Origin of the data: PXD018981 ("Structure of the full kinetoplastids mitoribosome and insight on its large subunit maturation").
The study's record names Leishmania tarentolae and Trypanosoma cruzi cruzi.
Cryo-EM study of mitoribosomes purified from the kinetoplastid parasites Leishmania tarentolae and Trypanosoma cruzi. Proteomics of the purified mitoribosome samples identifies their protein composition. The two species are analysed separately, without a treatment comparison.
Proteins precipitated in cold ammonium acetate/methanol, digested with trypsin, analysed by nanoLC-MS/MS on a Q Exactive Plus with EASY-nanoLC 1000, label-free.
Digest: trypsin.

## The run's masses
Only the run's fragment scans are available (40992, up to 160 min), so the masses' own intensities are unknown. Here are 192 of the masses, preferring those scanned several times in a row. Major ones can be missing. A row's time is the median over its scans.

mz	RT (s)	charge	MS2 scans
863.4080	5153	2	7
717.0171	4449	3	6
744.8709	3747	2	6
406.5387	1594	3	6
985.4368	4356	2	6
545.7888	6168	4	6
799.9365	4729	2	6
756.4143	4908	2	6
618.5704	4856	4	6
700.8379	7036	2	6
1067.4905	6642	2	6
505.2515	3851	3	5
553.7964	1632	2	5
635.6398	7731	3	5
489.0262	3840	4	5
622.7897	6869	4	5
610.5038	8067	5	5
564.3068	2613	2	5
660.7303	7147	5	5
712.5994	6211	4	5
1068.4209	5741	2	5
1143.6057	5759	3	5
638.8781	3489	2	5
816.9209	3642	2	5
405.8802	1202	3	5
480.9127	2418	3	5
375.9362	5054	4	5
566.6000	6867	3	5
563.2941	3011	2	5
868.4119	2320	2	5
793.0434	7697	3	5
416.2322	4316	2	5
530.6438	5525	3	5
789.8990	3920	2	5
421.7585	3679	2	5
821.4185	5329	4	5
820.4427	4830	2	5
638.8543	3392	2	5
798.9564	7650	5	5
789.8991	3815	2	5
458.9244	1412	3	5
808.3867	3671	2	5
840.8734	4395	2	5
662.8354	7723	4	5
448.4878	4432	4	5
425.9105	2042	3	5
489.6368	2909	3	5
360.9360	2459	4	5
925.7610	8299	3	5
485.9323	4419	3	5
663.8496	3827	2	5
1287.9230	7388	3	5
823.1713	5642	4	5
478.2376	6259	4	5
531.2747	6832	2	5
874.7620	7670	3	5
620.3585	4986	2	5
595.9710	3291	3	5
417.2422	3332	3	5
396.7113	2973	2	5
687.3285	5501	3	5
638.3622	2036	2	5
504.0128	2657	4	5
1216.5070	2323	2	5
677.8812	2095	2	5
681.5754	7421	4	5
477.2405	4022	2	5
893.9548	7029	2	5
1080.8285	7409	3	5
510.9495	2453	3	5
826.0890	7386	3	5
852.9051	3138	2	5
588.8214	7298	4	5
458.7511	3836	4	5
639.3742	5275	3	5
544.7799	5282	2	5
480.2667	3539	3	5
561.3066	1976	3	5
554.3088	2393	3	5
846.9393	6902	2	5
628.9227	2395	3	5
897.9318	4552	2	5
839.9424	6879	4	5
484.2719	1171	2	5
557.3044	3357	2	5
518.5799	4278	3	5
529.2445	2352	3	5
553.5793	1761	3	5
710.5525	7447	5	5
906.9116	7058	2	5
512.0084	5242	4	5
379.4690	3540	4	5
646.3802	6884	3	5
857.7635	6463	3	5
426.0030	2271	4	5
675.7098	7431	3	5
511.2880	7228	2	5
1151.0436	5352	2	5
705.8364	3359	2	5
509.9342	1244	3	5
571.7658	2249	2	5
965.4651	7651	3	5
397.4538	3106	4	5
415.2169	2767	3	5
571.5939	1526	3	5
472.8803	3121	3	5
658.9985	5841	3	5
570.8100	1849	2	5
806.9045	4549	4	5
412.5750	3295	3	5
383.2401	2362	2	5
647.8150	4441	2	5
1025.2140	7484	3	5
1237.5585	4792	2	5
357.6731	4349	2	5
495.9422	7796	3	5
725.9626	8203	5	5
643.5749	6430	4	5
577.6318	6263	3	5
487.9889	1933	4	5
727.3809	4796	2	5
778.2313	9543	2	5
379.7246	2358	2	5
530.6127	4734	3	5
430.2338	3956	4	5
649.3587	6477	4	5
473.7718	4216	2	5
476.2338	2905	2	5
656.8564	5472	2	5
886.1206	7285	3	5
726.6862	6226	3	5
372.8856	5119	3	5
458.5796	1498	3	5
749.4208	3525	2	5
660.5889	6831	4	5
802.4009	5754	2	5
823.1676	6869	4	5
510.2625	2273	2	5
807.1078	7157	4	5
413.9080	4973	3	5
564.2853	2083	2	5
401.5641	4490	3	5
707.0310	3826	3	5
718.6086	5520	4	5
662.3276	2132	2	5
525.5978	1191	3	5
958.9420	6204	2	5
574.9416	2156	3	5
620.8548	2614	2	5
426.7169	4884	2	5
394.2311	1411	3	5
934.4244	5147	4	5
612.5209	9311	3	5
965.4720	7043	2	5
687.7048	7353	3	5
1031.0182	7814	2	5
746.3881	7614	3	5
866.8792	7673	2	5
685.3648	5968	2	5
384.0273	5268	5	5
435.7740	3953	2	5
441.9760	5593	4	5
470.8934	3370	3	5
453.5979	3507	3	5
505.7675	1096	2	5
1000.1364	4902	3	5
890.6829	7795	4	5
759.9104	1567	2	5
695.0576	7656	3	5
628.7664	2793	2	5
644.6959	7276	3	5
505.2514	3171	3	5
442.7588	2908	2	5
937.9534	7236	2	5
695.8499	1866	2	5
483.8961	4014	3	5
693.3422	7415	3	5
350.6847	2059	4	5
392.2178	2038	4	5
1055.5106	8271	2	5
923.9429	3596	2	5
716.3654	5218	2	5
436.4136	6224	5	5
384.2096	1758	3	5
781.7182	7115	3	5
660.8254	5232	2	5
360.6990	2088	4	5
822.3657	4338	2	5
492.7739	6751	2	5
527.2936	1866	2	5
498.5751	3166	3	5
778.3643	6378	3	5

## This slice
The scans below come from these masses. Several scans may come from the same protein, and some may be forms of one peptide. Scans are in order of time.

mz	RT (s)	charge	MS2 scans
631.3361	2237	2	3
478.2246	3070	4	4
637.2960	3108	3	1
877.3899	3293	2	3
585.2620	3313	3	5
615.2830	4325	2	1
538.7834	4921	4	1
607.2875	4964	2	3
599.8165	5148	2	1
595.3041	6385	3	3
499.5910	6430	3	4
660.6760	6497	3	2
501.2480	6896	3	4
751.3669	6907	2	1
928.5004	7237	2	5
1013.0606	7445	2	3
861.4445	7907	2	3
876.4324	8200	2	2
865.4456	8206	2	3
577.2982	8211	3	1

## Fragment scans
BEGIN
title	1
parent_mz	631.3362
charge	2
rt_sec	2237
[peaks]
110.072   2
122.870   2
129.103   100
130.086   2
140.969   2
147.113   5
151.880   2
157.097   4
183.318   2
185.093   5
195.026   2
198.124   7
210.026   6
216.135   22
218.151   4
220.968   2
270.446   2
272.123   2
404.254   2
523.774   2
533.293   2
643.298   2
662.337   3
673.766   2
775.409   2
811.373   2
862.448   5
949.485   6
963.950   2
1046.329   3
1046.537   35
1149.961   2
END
Peak identities:
129.103 y1-18
1046.537 y10
216.135 b2
198.124 b2-18
949.485 y9
185.093 internal PS
147.113 y1
862.448 y8
157.097 internal PS-28
218.151 y2
662.337 y6
533.293 y5
775.409 y7
130.086 y1-17
643.298 internal PSSLEE
272.123 internal PSS
404.254 y4
523.774 y10^2+
ID: SKPSSLEESVAK [high]
Protein: 40S ribosomal protein S7 (LtaPh_0104300, A0A640K785)

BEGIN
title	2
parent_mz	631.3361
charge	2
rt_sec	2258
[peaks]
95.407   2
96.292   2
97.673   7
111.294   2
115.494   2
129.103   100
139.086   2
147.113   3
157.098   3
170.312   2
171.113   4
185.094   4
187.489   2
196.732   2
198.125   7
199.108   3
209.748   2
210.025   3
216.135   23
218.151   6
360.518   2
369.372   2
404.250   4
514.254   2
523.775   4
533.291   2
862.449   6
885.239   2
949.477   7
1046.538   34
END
Same precursor as scan 1 and at about the same time. Shared peaks include that scan's y1, y2, y4, y5, y8, y9, y10 and y10^2+.
Peak identities:
129.103 y1-18
1046.538 y10
216.135 b2
949.477 y9
198.125 b2-18
862.449 y8
218.151 y2
523.775 y10^2+
404.250 y4
185.094 internal PS
171.113 internal VA
157.098 internal PS-28
199.108 b2-17
147.113 y1
514.254 b10-17^2+
533.291 y5
ID: SKPSSLEESVAK [high]
Protein: 40S ribosomal protein S7 (LtaPh_0104300, A0A640K785)

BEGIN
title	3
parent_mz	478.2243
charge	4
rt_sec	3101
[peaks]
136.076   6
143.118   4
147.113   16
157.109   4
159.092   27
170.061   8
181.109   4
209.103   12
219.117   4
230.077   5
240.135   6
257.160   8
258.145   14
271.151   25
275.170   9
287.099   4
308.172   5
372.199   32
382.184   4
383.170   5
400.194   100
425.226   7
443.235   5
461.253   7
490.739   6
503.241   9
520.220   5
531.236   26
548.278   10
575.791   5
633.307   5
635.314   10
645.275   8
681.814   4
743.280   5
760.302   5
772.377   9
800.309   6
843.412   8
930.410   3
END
Peak identities:
400.194 b3
372.199 a3
159.092 immonium W
531.236 b4
271.151 b2
147.113 y1
258.145 y2-17
209.103 internal HA
635.314 y5
548.278 y4
772.377 y6
275.170 y2
503.241 a4
645.275 b5
843.412 y7
257.160 y2-18
461.253 y3
800.309 b7-17
490.739 y8^2+
308.172 internal GLH
743.280 b6-17
760.302 b6
633.307 y11^2+
383.170 b3-17
575.791 y10^2+
230.077 internal ND
181.109 internal HA-28
382.184 b3-18
287.099 internal NDG
930.410 b8
ID: RNEMNDGLHAHSSWQK [high]
Protein: Uncharacterized protein (LtaPh_3522600, A0A640KTP1)

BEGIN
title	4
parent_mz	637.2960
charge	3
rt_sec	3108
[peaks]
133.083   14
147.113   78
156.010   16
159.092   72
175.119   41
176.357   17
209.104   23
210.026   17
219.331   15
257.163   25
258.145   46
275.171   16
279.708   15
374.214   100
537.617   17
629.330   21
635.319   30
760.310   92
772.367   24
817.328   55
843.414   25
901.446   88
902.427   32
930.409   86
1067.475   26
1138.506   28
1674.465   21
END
The same neutral mass as scan 3, in a different charge state and at about the same time. Recurring here: scan 3's b6, b8, y1, y2, y5, y6 and y7.
Peak identities:
760.310 b6
930.409 b8
147.113 y1
159.092 immonium W
817.328 b7
258.145 y2-17
635.319 y5
1138.506 b10
1067.475 b9
257.163 y2-18
843.414 y7
772.367 y6
209.104 internal HA
275.171 y2
ID: RNEMNDGLHAHSSWQK [high]
Protein: Uncharacterized protein (LtaPh_3522600, A0A640KTP1)

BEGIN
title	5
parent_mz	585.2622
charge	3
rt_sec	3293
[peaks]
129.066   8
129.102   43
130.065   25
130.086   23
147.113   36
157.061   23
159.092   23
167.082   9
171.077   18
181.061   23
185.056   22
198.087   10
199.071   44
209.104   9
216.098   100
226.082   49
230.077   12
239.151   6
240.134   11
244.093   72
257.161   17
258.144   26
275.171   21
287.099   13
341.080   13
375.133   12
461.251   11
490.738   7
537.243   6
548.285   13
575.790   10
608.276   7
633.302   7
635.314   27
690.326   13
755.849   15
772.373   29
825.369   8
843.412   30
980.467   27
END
Compared with scan 4, the neutral mass is about 156.10 Da lighter. Shared peaks include that scan's y1, y2, y5, y6 and y7.
Peak identities:
216.098 a2
244.093 b2
226.082 b2-18
129.102 y1-18
147.113 y1
843.412 y7
772.373 y6
635.314 y5
980.467 y8
258.144 y2-17
159.092 immonium W
130.086 y1-17
275.171 y2
257.161 y2-18
755.849 y13^2+
690.326 y12^2+
548.285 y4
287.099 internal NDG
375.133 b3
230.077 internal ND
461.251 y3
575.790 y10^2+
209.104 internal HA
490.738 y8^2+
633.302 y11^2+
ID: NEMNDGLHAHSSWQK [high]
Protein: Uncharacterized protein (LtaPh_3522600, A0A640KTP1)

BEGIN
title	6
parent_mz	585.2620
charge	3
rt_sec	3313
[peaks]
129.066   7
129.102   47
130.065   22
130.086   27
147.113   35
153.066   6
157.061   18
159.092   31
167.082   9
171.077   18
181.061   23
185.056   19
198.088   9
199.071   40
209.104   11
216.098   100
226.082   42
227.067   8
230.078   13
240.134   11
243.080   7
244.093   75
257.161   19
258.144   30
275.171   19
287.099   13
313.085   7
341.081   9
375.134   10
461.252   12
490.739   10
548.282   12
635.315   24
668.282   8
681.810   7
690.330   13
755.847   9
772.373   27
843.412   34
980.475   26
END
Same precursor as scan 5 and at about the same time. Recurring here: that scan's y4, y5, y6, y7, y8, y8^2+, y12^2+ and y13^2+.
Peak identities:
216.098 a2
244.093 b2
129.102 y1-18
226.082 b2-18
147.113 y1
843.412 y7
159.092 immonium W
258.144 y2-17
772.373 y6
130.086 y1-17
980.475 y8
635.315 y5
257.161 y2-18
275.171 y2
690.330 y12^2+
287.099 internal NDG
230.078 internal ND
461.252 y3
548.282 y4
209.104 internal HA
375.134 b3
490.739 y8^2+
755.847 y13^2+
227.067 b2-17
681.810 y12-17^2+
ID: NEMNDGLHAHSSWQK [high]
Protein: Uncharacterized protein (LtaPh_3522600, A0A640KTP1)

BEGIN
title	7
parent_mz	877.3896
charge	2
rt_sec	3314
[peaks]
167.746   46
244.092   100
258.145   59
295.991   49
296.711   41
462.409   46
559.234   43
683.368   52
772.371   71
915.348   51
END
Peak identities:
244.092 b2
772.371 y6
258.145 y2-17
ID: NEMNDGLHAHSSWQK [low]
Protein: Uncharacterized protein (LtaPh_3522600, A0A640KTP1), if the peptide is right

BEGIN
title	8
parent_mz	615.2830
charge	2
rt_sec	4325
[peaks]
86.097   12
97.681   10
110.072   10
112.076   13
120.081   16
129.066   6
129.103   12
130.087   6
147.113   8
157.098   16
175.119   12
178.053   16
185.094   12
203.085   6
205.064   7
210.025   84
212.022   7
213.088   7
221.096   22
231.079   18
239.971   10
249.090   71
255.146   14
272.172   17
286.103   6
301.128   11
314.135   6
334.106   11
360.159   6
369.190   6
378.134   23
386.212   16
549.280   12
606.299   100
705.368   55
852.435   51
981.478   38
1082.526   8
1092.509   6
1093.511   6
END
Peak identities:
606.299 y5
249.090 b2
705.368 y6
852.435 y7
981.478 y8
378.134 b3
221.096 a2
231.079 b2-18
272.172 y2
157.098 internal VG
386.212 y3
120.081 immonium F
255.146 y2-17
549.280 y4
185.094 b2-64
175.119 y1
129.103 internal VG-28
1082.526 y9
314.135 b3-64
369.190 y3-17
ID: M[Oxidation]TEFVGYNPR [high]
Protein: Uncharacterized protein (LtaPh_3522600, A0A640KTP1)

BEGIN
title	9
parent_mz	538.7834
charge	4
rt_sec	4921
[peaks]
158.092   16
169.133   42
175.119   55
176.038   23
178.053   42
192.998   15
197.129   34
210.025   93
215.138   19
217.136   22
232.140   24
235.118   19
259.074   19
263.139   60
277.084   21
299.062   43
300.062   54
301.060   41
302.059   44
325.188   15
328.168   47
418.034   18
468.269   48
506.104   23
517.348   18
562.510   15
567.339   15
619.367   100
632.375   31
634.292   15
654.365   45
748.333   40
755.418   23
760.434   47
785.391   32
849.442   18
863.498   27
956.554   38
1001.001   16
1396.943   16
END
Peak identities:
175.119 y1
760.434 y6
956.554 y8
632.375 y5
517.348 y4
849.442 b8
158.092 y1-17
325.188 internal PVQ
ID: LPHASLTEAM[Oxidation]EPVQDTLKR [fairly high]
Protein: Uncharacterized protein (LtaPh_3522600, A0A640KTP1)
Probably mixed in: RGSGEFNLTSVVGHR, 3+, precursor 539.28. Ions: y4 468.269, y5 567.339, b6 634.292, y6 654.365, y7 755.418

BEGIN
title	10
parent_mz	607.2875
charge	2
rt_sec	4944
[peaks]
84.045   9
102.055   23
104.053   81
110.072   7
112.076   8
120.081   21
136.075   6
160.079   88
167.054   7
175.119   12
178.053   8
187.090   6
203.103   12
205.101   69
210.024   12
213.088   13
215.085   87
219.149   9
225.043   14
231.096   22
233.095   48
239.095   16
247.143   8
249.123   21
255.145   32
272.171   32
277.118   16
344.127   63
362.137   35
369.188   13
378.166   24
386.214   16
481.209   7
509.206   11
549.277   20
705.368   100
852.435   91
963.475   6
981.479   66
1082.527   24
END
Compared with scan 8, the neutral mass is about 15.99 Da lighter. Shared peaks include that scan's y1, y2, y3, y4, y6, y7, y8 and y9. Shifted by that mass: scan 8's b2 to 233.095, b3 to 362.137.
Peak identities:
705.368 y6
852.435 y7
215.085 b2-18
104.053 immonium M
205.101 a2
981.479 y8
344.127 b3-18
233.095 b2
362.137 b3
272.171 y2
255.145 y2-17
1082.527 y9
378.166 internal TEF
102.055 immonium E
231.096 internal TE
120.081 immonium F
249.123 internal EF-28
549.277 y4
277.118 internal EF
386.214 y3
213.088 internal TE-18
369.188 y3-17
203.103 internal TE-28
175.119 y1
509.206 b4
219.149 internal FV-28
84.045 immonium E-18
247.143 internal FV
481.209 a4
963.475 y8-18
136.075 immonium Y
ID: MTEFVGYNPR [high]
Protein: Uncharacterized protein (LtaPh_3522600, A0A640KTP1)

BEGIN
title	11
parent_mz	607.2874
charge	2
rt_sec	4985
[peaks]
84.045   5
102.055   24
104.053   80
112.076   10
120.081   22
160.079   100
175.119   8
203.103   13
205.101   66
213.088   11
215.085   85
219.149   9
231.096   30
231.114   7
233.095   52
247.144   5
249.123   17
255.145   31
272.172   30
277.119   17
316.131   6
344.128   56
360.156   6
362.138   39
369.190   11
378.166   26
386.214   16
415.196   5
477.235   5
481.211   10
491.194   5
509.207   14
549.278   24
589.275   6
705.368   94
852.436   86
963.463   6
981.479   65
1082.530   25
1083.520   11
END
Same precursor as scan 10. The peaks in common include that scan's y1, y2, y3, y4, y6, y7, y8 and y9.
Peak identities:
705.368 y6
852.436 y7
215.085 b2-18
104.053 immonium M
205.101 a2
981.479 y8
344.128 b3-18
233.095 b2
362.138 b3
255.145 y2-17
231.096 internal TE
272.172 y2
378.166 internal TEF
1082.530 y9
102.055 immonium E
549.278 y4
120.081 immonium F
277.119 internal EF
249.123 internal EF-28
386.214 y3
509.207 b4
203.103 internal TE-28
369.190 y3-17
213.088 internal TE-18
481.211 a4
219.149 internal FV-28
175.119 y1
963.463 y8-18
360.156 internal TEF-18
589.275 y5-17
84.045 immonium E-18
247.144 internal FV
477.235 internal TEFV
491.194 b4-18
ID: MTEFVGYNPR [high]
Protein: Uncharacterized protein (LtaPh_3522600, A0A640KTP1)

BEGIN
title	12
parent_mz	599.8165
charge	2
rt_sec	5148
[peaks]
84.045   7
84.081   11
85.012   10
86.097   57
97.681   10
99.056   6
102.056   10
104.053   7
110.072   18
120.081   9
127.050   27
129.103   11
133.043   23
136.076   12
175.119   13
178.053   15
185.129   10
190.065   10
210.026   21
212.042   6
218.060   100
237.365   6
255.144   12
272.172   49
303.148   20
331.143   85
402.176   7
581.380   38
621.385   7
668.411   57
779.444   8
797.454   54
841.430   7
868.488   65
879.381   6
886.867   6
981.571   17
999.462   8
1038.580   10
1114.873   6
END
Peak identities:
218.060 b2
331.143 b3
868.488 y8
86.097 immonium L/I
668.411 y6
797.454 y7
272.172 y2
581.380 y5
133.043 a1
303.148 a3
981.571 y9
175.119 y1
255.144 y2-17
190.065 a2
185.129 internal LA
1038.580 y10
102.056 immonium E
779.444 y7-18
402.176 b4
84.045 immonium E-18
ID: C[Carbamidomethyl]GLAESPLVPR [high]
Protein: Uncharacterized protein (LtaPh_3522600, A0A640KTP1)

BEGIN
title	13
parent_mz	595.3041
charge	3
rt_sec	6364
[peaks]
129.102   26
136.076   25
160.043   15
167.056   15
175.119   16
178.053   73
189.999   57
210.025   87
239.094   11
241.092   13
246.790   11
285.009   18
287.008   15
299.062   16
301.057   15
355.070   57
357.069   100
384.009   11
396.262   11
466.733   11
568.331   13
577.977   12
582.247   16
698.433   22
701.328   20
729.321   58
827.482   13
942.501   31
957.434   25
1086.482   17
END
Peak identities:
729.321 b5
942.501 y8
129.102 y1-18
136.076 immonium Y
957.434 b7
698.433 y6
701.328 a5
1086.482 b8
582.247 b4
827.482 y7
ID: MRYMFIDELQRGPK [fairly high]
Protein: Uncharacterized protein (LtaPh_3522600, A0A640KTP1)

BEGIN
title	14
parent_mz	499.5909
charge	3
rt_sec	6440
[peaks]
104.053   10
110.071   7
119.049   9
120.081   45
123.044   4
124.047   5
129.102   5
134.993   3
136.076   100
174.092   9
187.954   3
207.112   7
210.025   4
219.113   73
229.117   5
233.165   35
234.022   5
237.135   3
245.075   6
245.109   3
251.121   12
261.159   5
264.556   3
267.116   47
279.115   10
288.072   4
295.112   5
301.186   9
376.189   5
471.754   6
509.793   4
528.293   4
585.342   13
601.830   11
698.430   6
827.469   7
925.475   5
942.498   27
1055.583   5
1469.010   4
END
Against scan 13, this peptide measures about 287.14 Da lighter. Shared peaks include that scan's y6, y7 and y8. Moved by the same mass: that scan's b4 to 295.112 (b2 here).
Peak identities:
136.076 immonium Y
267.116 a2
120.081 immonium F
233.165 internal FI-28
942.498 y8
585.342 y5
251.121 internal MF-28
601.830 y10^2+
279.115 internal MF
104.053 immonium M
301.186 y3
827.469 y7
698.430 y6
245.075 internal DE
471.754 y8^2+
1055.583 y9
229.117 internal ID
129.102 y1-18
261.159 internal FI
925.475 y8-17
376.189 internal FID
295.112 b2
528.293 y9^2+
ID: YMFIDELQRGPK [high]
Protein: Uncharacterized protein (LtaPh_3522600, A0A640KTP1)

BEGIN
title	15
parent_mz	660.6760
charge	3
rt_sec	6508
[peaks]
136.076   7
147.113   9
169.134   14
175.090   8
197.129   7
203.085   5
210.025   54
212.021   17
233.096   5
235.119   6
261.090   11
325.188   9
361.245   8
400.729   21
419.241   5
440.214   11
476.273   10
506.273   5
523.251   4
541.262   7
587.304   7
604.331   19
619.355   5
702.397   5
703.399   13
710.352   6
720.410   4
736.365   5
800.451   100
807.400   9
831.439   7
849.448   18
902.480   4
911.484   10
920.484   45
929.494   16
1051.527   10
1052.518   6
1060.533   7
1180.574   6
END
Peak identities:
800.451 y7
920.484 b9
400.729 y7^2+
604.331 y5
849.448 b8
929.494 y8
169.134 internal PV-28
703.399 y6
261.090 internal ME
440.214 internal PVQD
911.484 y8-18
476.273 y4
1051.527 b10
147.113 y1
325.188 internal PVQ
361.245 y3
175.090 internal AM-28
1060.533 y9
587.304 y5-17
197.129 internal PV
831.439 b8-18
541.262 internal PVQDT
235.119 internal PH
1180.574 b11
619.355 b6
506.273 b5
702.397 b7-18
203.085 internal AM
419.241 b4
233.096 internal ME-28
902.480 b9-18
720.410 b7
ID: LPHASLTEAMEPVQDTLK [high]
Protein: Uncharacterized protein (LtaPh_3522600, A0A640KTP1)

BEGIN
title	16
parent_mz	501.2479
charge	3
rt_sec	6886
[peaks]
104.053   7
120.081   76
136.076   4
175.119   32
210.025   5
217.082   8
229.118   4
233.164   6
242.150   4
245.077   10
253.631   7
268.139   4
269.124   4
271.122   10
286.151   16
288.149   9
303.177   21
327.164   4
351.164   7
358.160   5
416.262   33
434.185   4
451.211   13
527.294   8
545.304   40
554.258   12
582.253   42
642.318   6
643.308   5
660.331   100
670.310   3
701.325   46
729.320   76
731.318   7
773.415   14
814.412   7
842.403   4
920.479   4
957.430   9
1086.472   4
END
Relative to scan 13, the neutral mass is about 282.17 Da lighter. Recurring here: that scan's b4, b5, b7 and b8. Moved by the same mass: scan 13's y6 to 416.262 (y3 here), y7 to 545.304 (y4 here), y8 to 660.331 (y5 here).
Peak identities:
660.331 y5
120.081 immonium F
729.320 b5
701.325 a5
582.253 b4
545.304 y4
416.262 y3
175.119 y1
303.177 y2
286.151 y2-17
773.415 y6
451.211 b3
554.258 a4
245.077 internal DE
271.122 b2-17
957.430 b7
288.149 b2
217.082 internal DE-28
527.294 y4-18
104.053 immonium M
814.412 a6
642.318 y5-18
643.308 y5-17
358.160 internal IDE
842.403 b6
242.150 internal LQ
229.118 internal ID
136.076 immonium Y
434.185 b3-17
920.479 y7
1086.472 b8
ID: MRYMFIDELQR [high]
Protein: Uncharacterized protein (LtaPh_3522600, A0A640KTP1)

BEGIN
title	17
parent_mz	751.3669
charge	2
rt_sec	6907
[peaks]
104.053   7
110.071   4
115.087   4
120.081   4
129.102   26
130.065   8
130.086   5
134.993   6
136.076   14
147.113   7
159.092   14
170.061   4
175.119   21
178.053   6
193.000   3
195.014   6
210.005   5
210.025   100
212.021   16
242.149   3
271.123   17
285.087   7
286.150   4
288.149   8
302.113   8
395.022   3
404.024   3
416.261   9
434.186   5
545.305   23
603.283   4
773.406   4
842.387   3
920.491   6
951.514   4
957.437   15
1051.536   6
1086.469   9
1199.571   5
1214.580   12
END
Same neutral mass as scan 16, at another charge and at about the same time. Recurring here: scan 16's b2, b7, b8, y1, y3, y4, y6 and y7.
Peak identities:
545.305 y4
175.119 y1
271.123 b2-17
957.437 b7
136.076 immonium Y
1214.580 y9
416.261 y3
1086.469 b8
288.149 b2
104.053 immonium M
920.491 y7
1051.536 y8
434.186 b3-17
1199.571 b9
773.406 y6
286.150 y2-17
120.081 immonium F
242.149 internal LQ
ID: MRYMFIDELQR [high]
Protein: Uncharacterized protein (LtaPh_3522600, A0A640KTP1)

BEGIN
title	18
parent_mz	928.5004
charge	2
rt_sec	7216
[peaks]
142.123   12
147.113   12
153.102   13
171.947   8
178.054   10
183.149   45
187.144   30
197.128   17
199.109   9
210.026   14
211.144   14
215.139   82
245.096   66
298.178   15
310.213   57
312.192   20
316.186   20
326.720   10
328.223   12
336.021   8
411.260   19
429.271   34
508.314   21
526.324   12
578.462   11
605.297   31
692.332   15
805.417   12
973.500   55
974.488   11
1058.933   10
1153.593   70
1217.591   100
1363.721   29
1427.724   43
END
Peak identities:
1217.591 y11
215.139 b2
1153.593 y11-64
245.096 internal PM[Oxidation]
310.213 b3-18
973.500 y9
183.149 internal PI-28
1427.724 y13
429.271 b4
605.297 y5
187.144 a2
508.314 b5-18
312.192 internal ITP
316.186 internal TIT
411.260 b4-18
197.128 b2-18
692.332 y6
298.178 internal LSP
211.144 internal PI
805.417 y7
526.324 b5
328.223 b3
147.113 y1
199.109 internal TP
ID: LTITPIPM[Oxidation]PALSPTMEK [high]
Protein: dihydrolipoyllysine-residue acetyltransferase (ECC02_005820, A0A7J6Y4U5, Trypanosoma cruzi)

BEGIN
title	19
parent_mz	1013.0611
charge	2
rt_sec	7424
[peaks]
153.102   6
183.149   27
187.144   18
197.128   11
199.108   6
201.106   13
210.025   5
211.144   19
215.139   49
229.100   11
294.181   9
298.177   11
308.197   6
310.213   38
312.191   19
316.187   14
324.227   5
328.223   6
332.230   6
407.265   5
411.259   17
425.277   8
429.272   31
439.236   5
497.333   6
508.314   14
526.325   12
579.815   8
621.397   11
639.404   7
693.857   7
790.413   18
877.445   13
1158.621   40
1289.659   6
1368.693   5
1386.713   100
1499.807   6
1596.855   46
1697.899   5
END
Compared with scan 18, the neutral mass is about 169.12 Da heavier. The peaks in common include scan 18's b2, b3, b4 and b5. Moved by the same mass: that scan's y11 to 1386.713 (y13 here), y13 to 1596.855 (y15 here).
Peak identities:
1386.713 y13
215.139 b2
1596.855 y15
1158.621 y11
310.213 b3-18
429.272 b4
183.149 internal PI-28
211.144 internal PI
312.191 internal ITP
187.144 a2
790.413 y7
411.259 b4-18
316.187 internal TIT
508.314 b5-18
877.445 y8
201.106 internal PM-28
526.325 b5
621.397 b6-18
229.100 internal PM
298.177 internal LSP
197.128 b2-18
294.181 internal ITP-18
579.815 y11^2+
425.277 internal ITPI
693.857 y13^2+
639.404 b6
199.108 internal TP
332.230 y3
328.223 b3
308.197 internal PIP
1499.807 y14
1289.659 y12
1697.899 y16
1368.693 y13-18
439.236 internal PIPM
ID: LTITPIPMPALSPTMEKGK [high]
Protein: dihydrolipoyllysine-residue acetyltransferase (ECC02_005820, A0A7J6Y4U5, Trypanosoma cruzi)

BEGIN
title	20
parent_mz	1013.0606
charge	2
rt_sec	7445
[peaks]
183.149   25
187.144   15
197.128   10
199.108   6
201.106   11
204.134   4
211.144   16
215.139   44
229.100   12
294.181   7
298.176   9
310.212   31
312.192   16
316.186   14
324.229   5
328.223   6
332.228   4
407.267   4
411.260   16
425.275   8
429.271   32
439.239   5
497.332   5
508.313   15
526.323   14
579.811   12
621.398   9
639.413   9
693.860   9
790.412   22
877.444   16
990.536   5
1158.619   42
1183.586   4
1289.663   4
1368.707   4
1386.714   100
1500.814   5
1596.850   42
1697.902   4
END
The same precursor as scan 19 and at about the same time. Shared peaks include that scan's y8, y11, y11^2+, y12, y13, y13^2+, y15 and y16.
Peak identities:
1386.714 y13
215.139 b2
1596.850 y15
1158.619 y11
429.271 b4
310.212 b3-18
183.149 internal PI-28
790.412 y7
411.260 b4-18
211.144 internal PI
312.192 internal ITP
877.444 y8
508.313 b5-18
187.144 a2
316.186 internal TIT
526.323 b5
229.100 internal PM
579.811 y11^2+
201.106 internal PM-28
197.128 b2-18
621.398 b6-18
639.413 b6
298.176 internal LSP
693.860 y13^2+
425.275 internal ITPI
294.181 internal ITP-18
328.223 b3
199.108 internal TP
990.536 y9
439.239 internal PIPM
332.228 y3
204.134 y2
1697.902 y16
1368.707 y13-18
1289.663 y12
ID: LTITPIPMPALSPTMEKGK [high]
Protein: dihydrolipoyllysine-residue acetyltransferase (ECC02_005820, A0A7J6Y4U5, Trypanosoma cruzi)

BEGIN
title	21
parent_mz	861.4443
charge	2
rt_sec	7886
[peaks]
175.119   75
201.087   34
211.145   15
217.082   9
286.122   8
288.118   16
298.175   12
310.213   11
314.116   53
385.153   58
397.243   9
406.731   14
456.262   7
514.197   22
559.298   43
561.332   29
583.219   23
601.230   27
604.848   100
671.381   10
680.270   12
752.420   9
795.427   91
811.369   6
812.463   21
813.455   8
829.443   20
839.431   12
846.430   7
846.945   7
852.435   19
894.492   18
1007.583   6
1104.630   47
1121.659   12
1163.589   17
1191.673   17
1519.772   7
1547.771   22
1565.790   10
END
Peak identities:
604.848 y10^2+
795.427 y6-17
175.119 y1
385.153 b4
314.116 b3
1104.630 y9-17
559.298 y4
201.087 internal AE
561.332 y9^2+
601.230 b6
583.219 b6-18
1547.771 b14
514.197 b5
812.463 y6
852.435 precursor-18^2+
894.492 y7-17
1163.589 b11
1191.673 y10-17
288.118 internal AES
211.145 internal PL
298.175 internal SPL
1121.659 y9
680.270 b7-18
310.213 internal PLV
397.243 internal SPLV
752.420 y13-18^2+
217.082 internal ES
286.122 a3
456.262 y7^2+
1519.772 a14
1007.583 y8-17
811.369 b8
ID: C[Pyro-carbamidomethyl]GLAESPLVPRPWTR [medium]
Protein: Uncharacterized protein (LtaPh_3522600, A0A640KTP1), if the peptide is right

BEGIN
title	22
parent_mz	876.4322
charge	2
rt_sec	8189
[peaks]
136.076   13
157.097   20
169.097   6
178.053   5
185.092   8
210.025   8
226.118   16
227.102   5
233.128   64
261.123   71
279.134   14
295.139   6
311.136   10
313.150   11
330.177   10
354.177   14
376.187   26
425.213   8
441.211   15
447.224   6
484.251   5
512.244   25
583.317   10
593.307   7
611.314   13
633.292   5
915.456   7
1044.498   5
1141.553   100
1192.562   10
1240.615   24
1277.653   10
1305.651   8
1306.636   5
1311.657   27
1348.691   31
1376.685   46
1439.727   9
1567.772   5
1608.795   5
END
Peak identities:
1141.553 y10
261.123 y2-18
1376.685 b13
1348.691 a13
1311.657 y12
376.187 y3
512.244 b5
1240.615 y11
157.097 a2
226.118 internal PQ
441.211 b4
279.134 y2
354.177 internal PQQ
611.314 b6
136.076 immonium Y
313.150 b3
583.317 a6
1192.562 b11
1277.653 a12
1439.727 y13
185.092 b2
425.213 internal PQQA
1305.651 b12
593.307 b6-18
295.139 b3-18
447.224 y4
169.097 internal AP
1567.772 y14
484.251 a5
1044.498 y9
ID: SPQQAVPEVSFLAPYP with a sodium ion in place of a proton (+21.982 Da); the site is not settled [fairly high]
Protein: Uncharacterized protein (LtaPh_3522600, A0A640KTP1)

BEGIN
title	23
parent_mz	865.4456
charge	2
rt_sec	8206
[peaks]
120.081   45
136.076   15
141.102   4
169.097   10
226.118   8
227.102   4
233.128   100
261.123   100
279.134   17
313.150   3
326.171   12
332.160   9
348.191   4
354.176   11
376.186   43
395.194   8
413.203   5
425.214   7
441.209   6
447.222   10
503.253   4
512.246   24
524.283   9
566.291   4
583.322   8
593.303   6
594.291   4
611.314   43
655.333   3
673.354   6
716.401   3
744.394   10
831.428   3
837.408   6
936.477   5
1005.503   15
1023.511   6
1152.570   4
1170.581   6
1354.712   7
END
Compared with scan 22, the neutral mass is about 21.97 Da lighter. Shared peaks include scan 22's b3, b4, b5, b6, y2, y3 and y4. Moved by the same mass: that scan's b11 to 1170.581.
Peak identities:
261.123 y2-18
120.081 immonium F
611.314 b6
376.186 y3
512.246 b5
279.134 y2
136.076 immonium Y
1005.503 b10-18
326.171 internal VPE
354.176 internal PQQ
169.097 internal AP
447.222 y4
332.160 internal APY
524.283 internal PQQAV
583.322 a6
226.118 internal PQ
425.214 internal PQQA
441.209 b4
593.303 b6-18
1023.511 b10
1170.581 b11
837.408 b8
673.354 internal PEVSFL
936.477 b9
413.203 internal PEVS
141.102 internal AP-28
348.191 internal SFL
594.291 b6-17
1152.570 b11-18
227.102 internal PE
313.150 b3
ID: SPQQAVPEVSFLAPYP [high]
Protein: Uncharacterized protein (LtaPh_3522600, A0A640KTP1)

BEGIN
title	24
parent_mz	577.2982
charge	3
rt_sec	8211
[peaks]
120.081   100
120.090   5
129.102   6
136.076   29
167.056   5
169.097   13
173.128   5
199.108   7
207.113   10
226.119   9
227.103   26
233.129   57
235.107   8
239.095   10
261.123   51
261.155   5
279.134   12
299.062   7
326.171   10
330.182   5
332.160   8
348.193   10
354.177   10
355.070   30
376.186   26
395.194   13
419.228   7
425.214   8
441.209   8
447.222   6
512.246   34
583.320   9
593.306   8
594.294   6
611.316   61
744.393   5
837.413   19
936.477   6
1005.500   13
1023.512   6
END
The same neutral mass as scan 23, in a different charge state and at about the same time. The peaks in common include that scan's b5, b6, b8, b9, b10, y2, y3 and y4.
Peak identities:
120.081 immonium F
611.316 b6
261.123 y2-18
512.246 b5
136.076 immonium Y
227.103 internal PE
376.186 y3
837.413 b8
169.097 internal AP
1005.500 b10-18
279.134 y2
354.177 internal PQQ
348.193 internal SFL
207.113 internal SF-28
326.171 internal VPE
583.320 a6
226.119 internal PQ
593.306 b6-18
425.214 internal PQQA
235.107 internal SF
441.209 b4
332.160 internal APY
199.108 internal PE-28
419.228 internal SFLA
447.222 y4
594.294 b6-17
1023.512 b10
936.477 b9
330.182 internal SFL-18
ID: SPQQAVPEVSFLAPYP [high]
Protein: Uncharacterized protein (LtaPh_3522600, A0A640KTP1)

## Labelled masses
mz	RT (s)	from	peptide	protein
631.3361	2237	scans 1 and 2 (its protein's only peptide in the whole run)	SKPSSLEESVAK	40S ribosomal protein S7 (A0A640K785) (rests on one peptide)
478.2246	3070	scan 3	RNEMNDGLHAHSSWQK	Uncharacterized protein (A0A640KTP1)
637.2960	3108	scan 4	RNEMNDGLHAHSSWQK	Uncharacterized protein (A0A640KTP1)
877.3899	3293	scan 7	NEMNDGLHAHSSWQK (uncertain)	Uncharacterized protein (A0A640KTP1), if the peptide is right
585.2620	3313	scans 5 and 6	NEMNDGLHAHSSWQK	Uncharacterized protein (A0A640KTP1)
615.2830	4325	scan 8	M[Oxidation]TEFVGYNPR	Uncharacterized protein (A0A640KTP1)
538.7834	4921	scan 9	LPHASLTEAM[Oxidation]EPVQDTLKR	Uncharacterized protein (A0A640KTP1)
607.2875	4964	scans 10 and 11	MTEFVGYNPR	Uncharacterized protein (A0A640KTP1)
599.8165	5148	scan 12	C[Carbamidomethyl]GLAESPLVPR	Uncharacterized protein (A0A640KTP1)
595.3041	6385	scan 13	MRYMFIDELQRGPK	Uncharacterized protein (A0A640KTP1)
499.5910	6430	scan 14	YMFIDELQRGPK	Uncharacterized protein (A0A640KTP1)
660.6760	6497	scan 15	LPHASLTEAMEPVQDTLK	Uncharacterized protein (A0A640KTP1)
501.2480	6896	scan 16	MRYMFIDELQR	Uncharacterized protein (A0A640KTP1)
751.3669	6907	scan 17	MRYMFIDELQR	Uncharacterized protein (A0A640KTP1)
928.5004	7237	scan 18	LTITPIPM[Oxidation]PALSPTMEK	dihydrolipoyllysine-residue acetyltransferase (A0A7J6Y4U5)
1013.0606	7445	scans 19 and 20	LTITPIPMPALSPTMEKGK	dihydrolipoyllysine-residue acetyltransferase (A0A7J6Y4U5)
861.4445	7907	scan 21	C[Pyro-carbamidomethyl]GLAESPLVPRPWTR (uncertain)	Uncharacterized protein (A0A640KTP1), if the peptide is right
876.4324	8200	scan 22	SPQQAVPEVSFLAPYP plus a sodium ion in place of a proton (+21.982 Da), site not determined	Uncharacterized protein (A0A640KTP1)
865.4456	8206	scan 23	SPQQAVPEVSFLAPYP	Uncharacterized protein (A0A640KTP1)
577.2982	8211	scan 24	SPQQAVPEVSFLAPYP	Uncharacterized protein (A0A640KTP1)

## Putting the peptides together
- Scans 3, 4, 5, 6, 8, 9, 10, 11, 12, 13, 14, 15, 16, 17, 22, 23 and 24: 10 peptides of Uncharacterized protein (LtaPh_3522600, A0A640KTP1). These scans cover residues 174-192, 197-207, 212-235 and 260-291 of its 291 residues. Scans 7 and 21 may belong here too.
- Scans 18, 19 and 20: 2 peptides of dihydrolipoyllysine-residue acetyltransferase (ECC02_005820, A0A7J6Y4U5, Trypanosoma cruzi). These scans cover residues 20-38 of its 471 residues.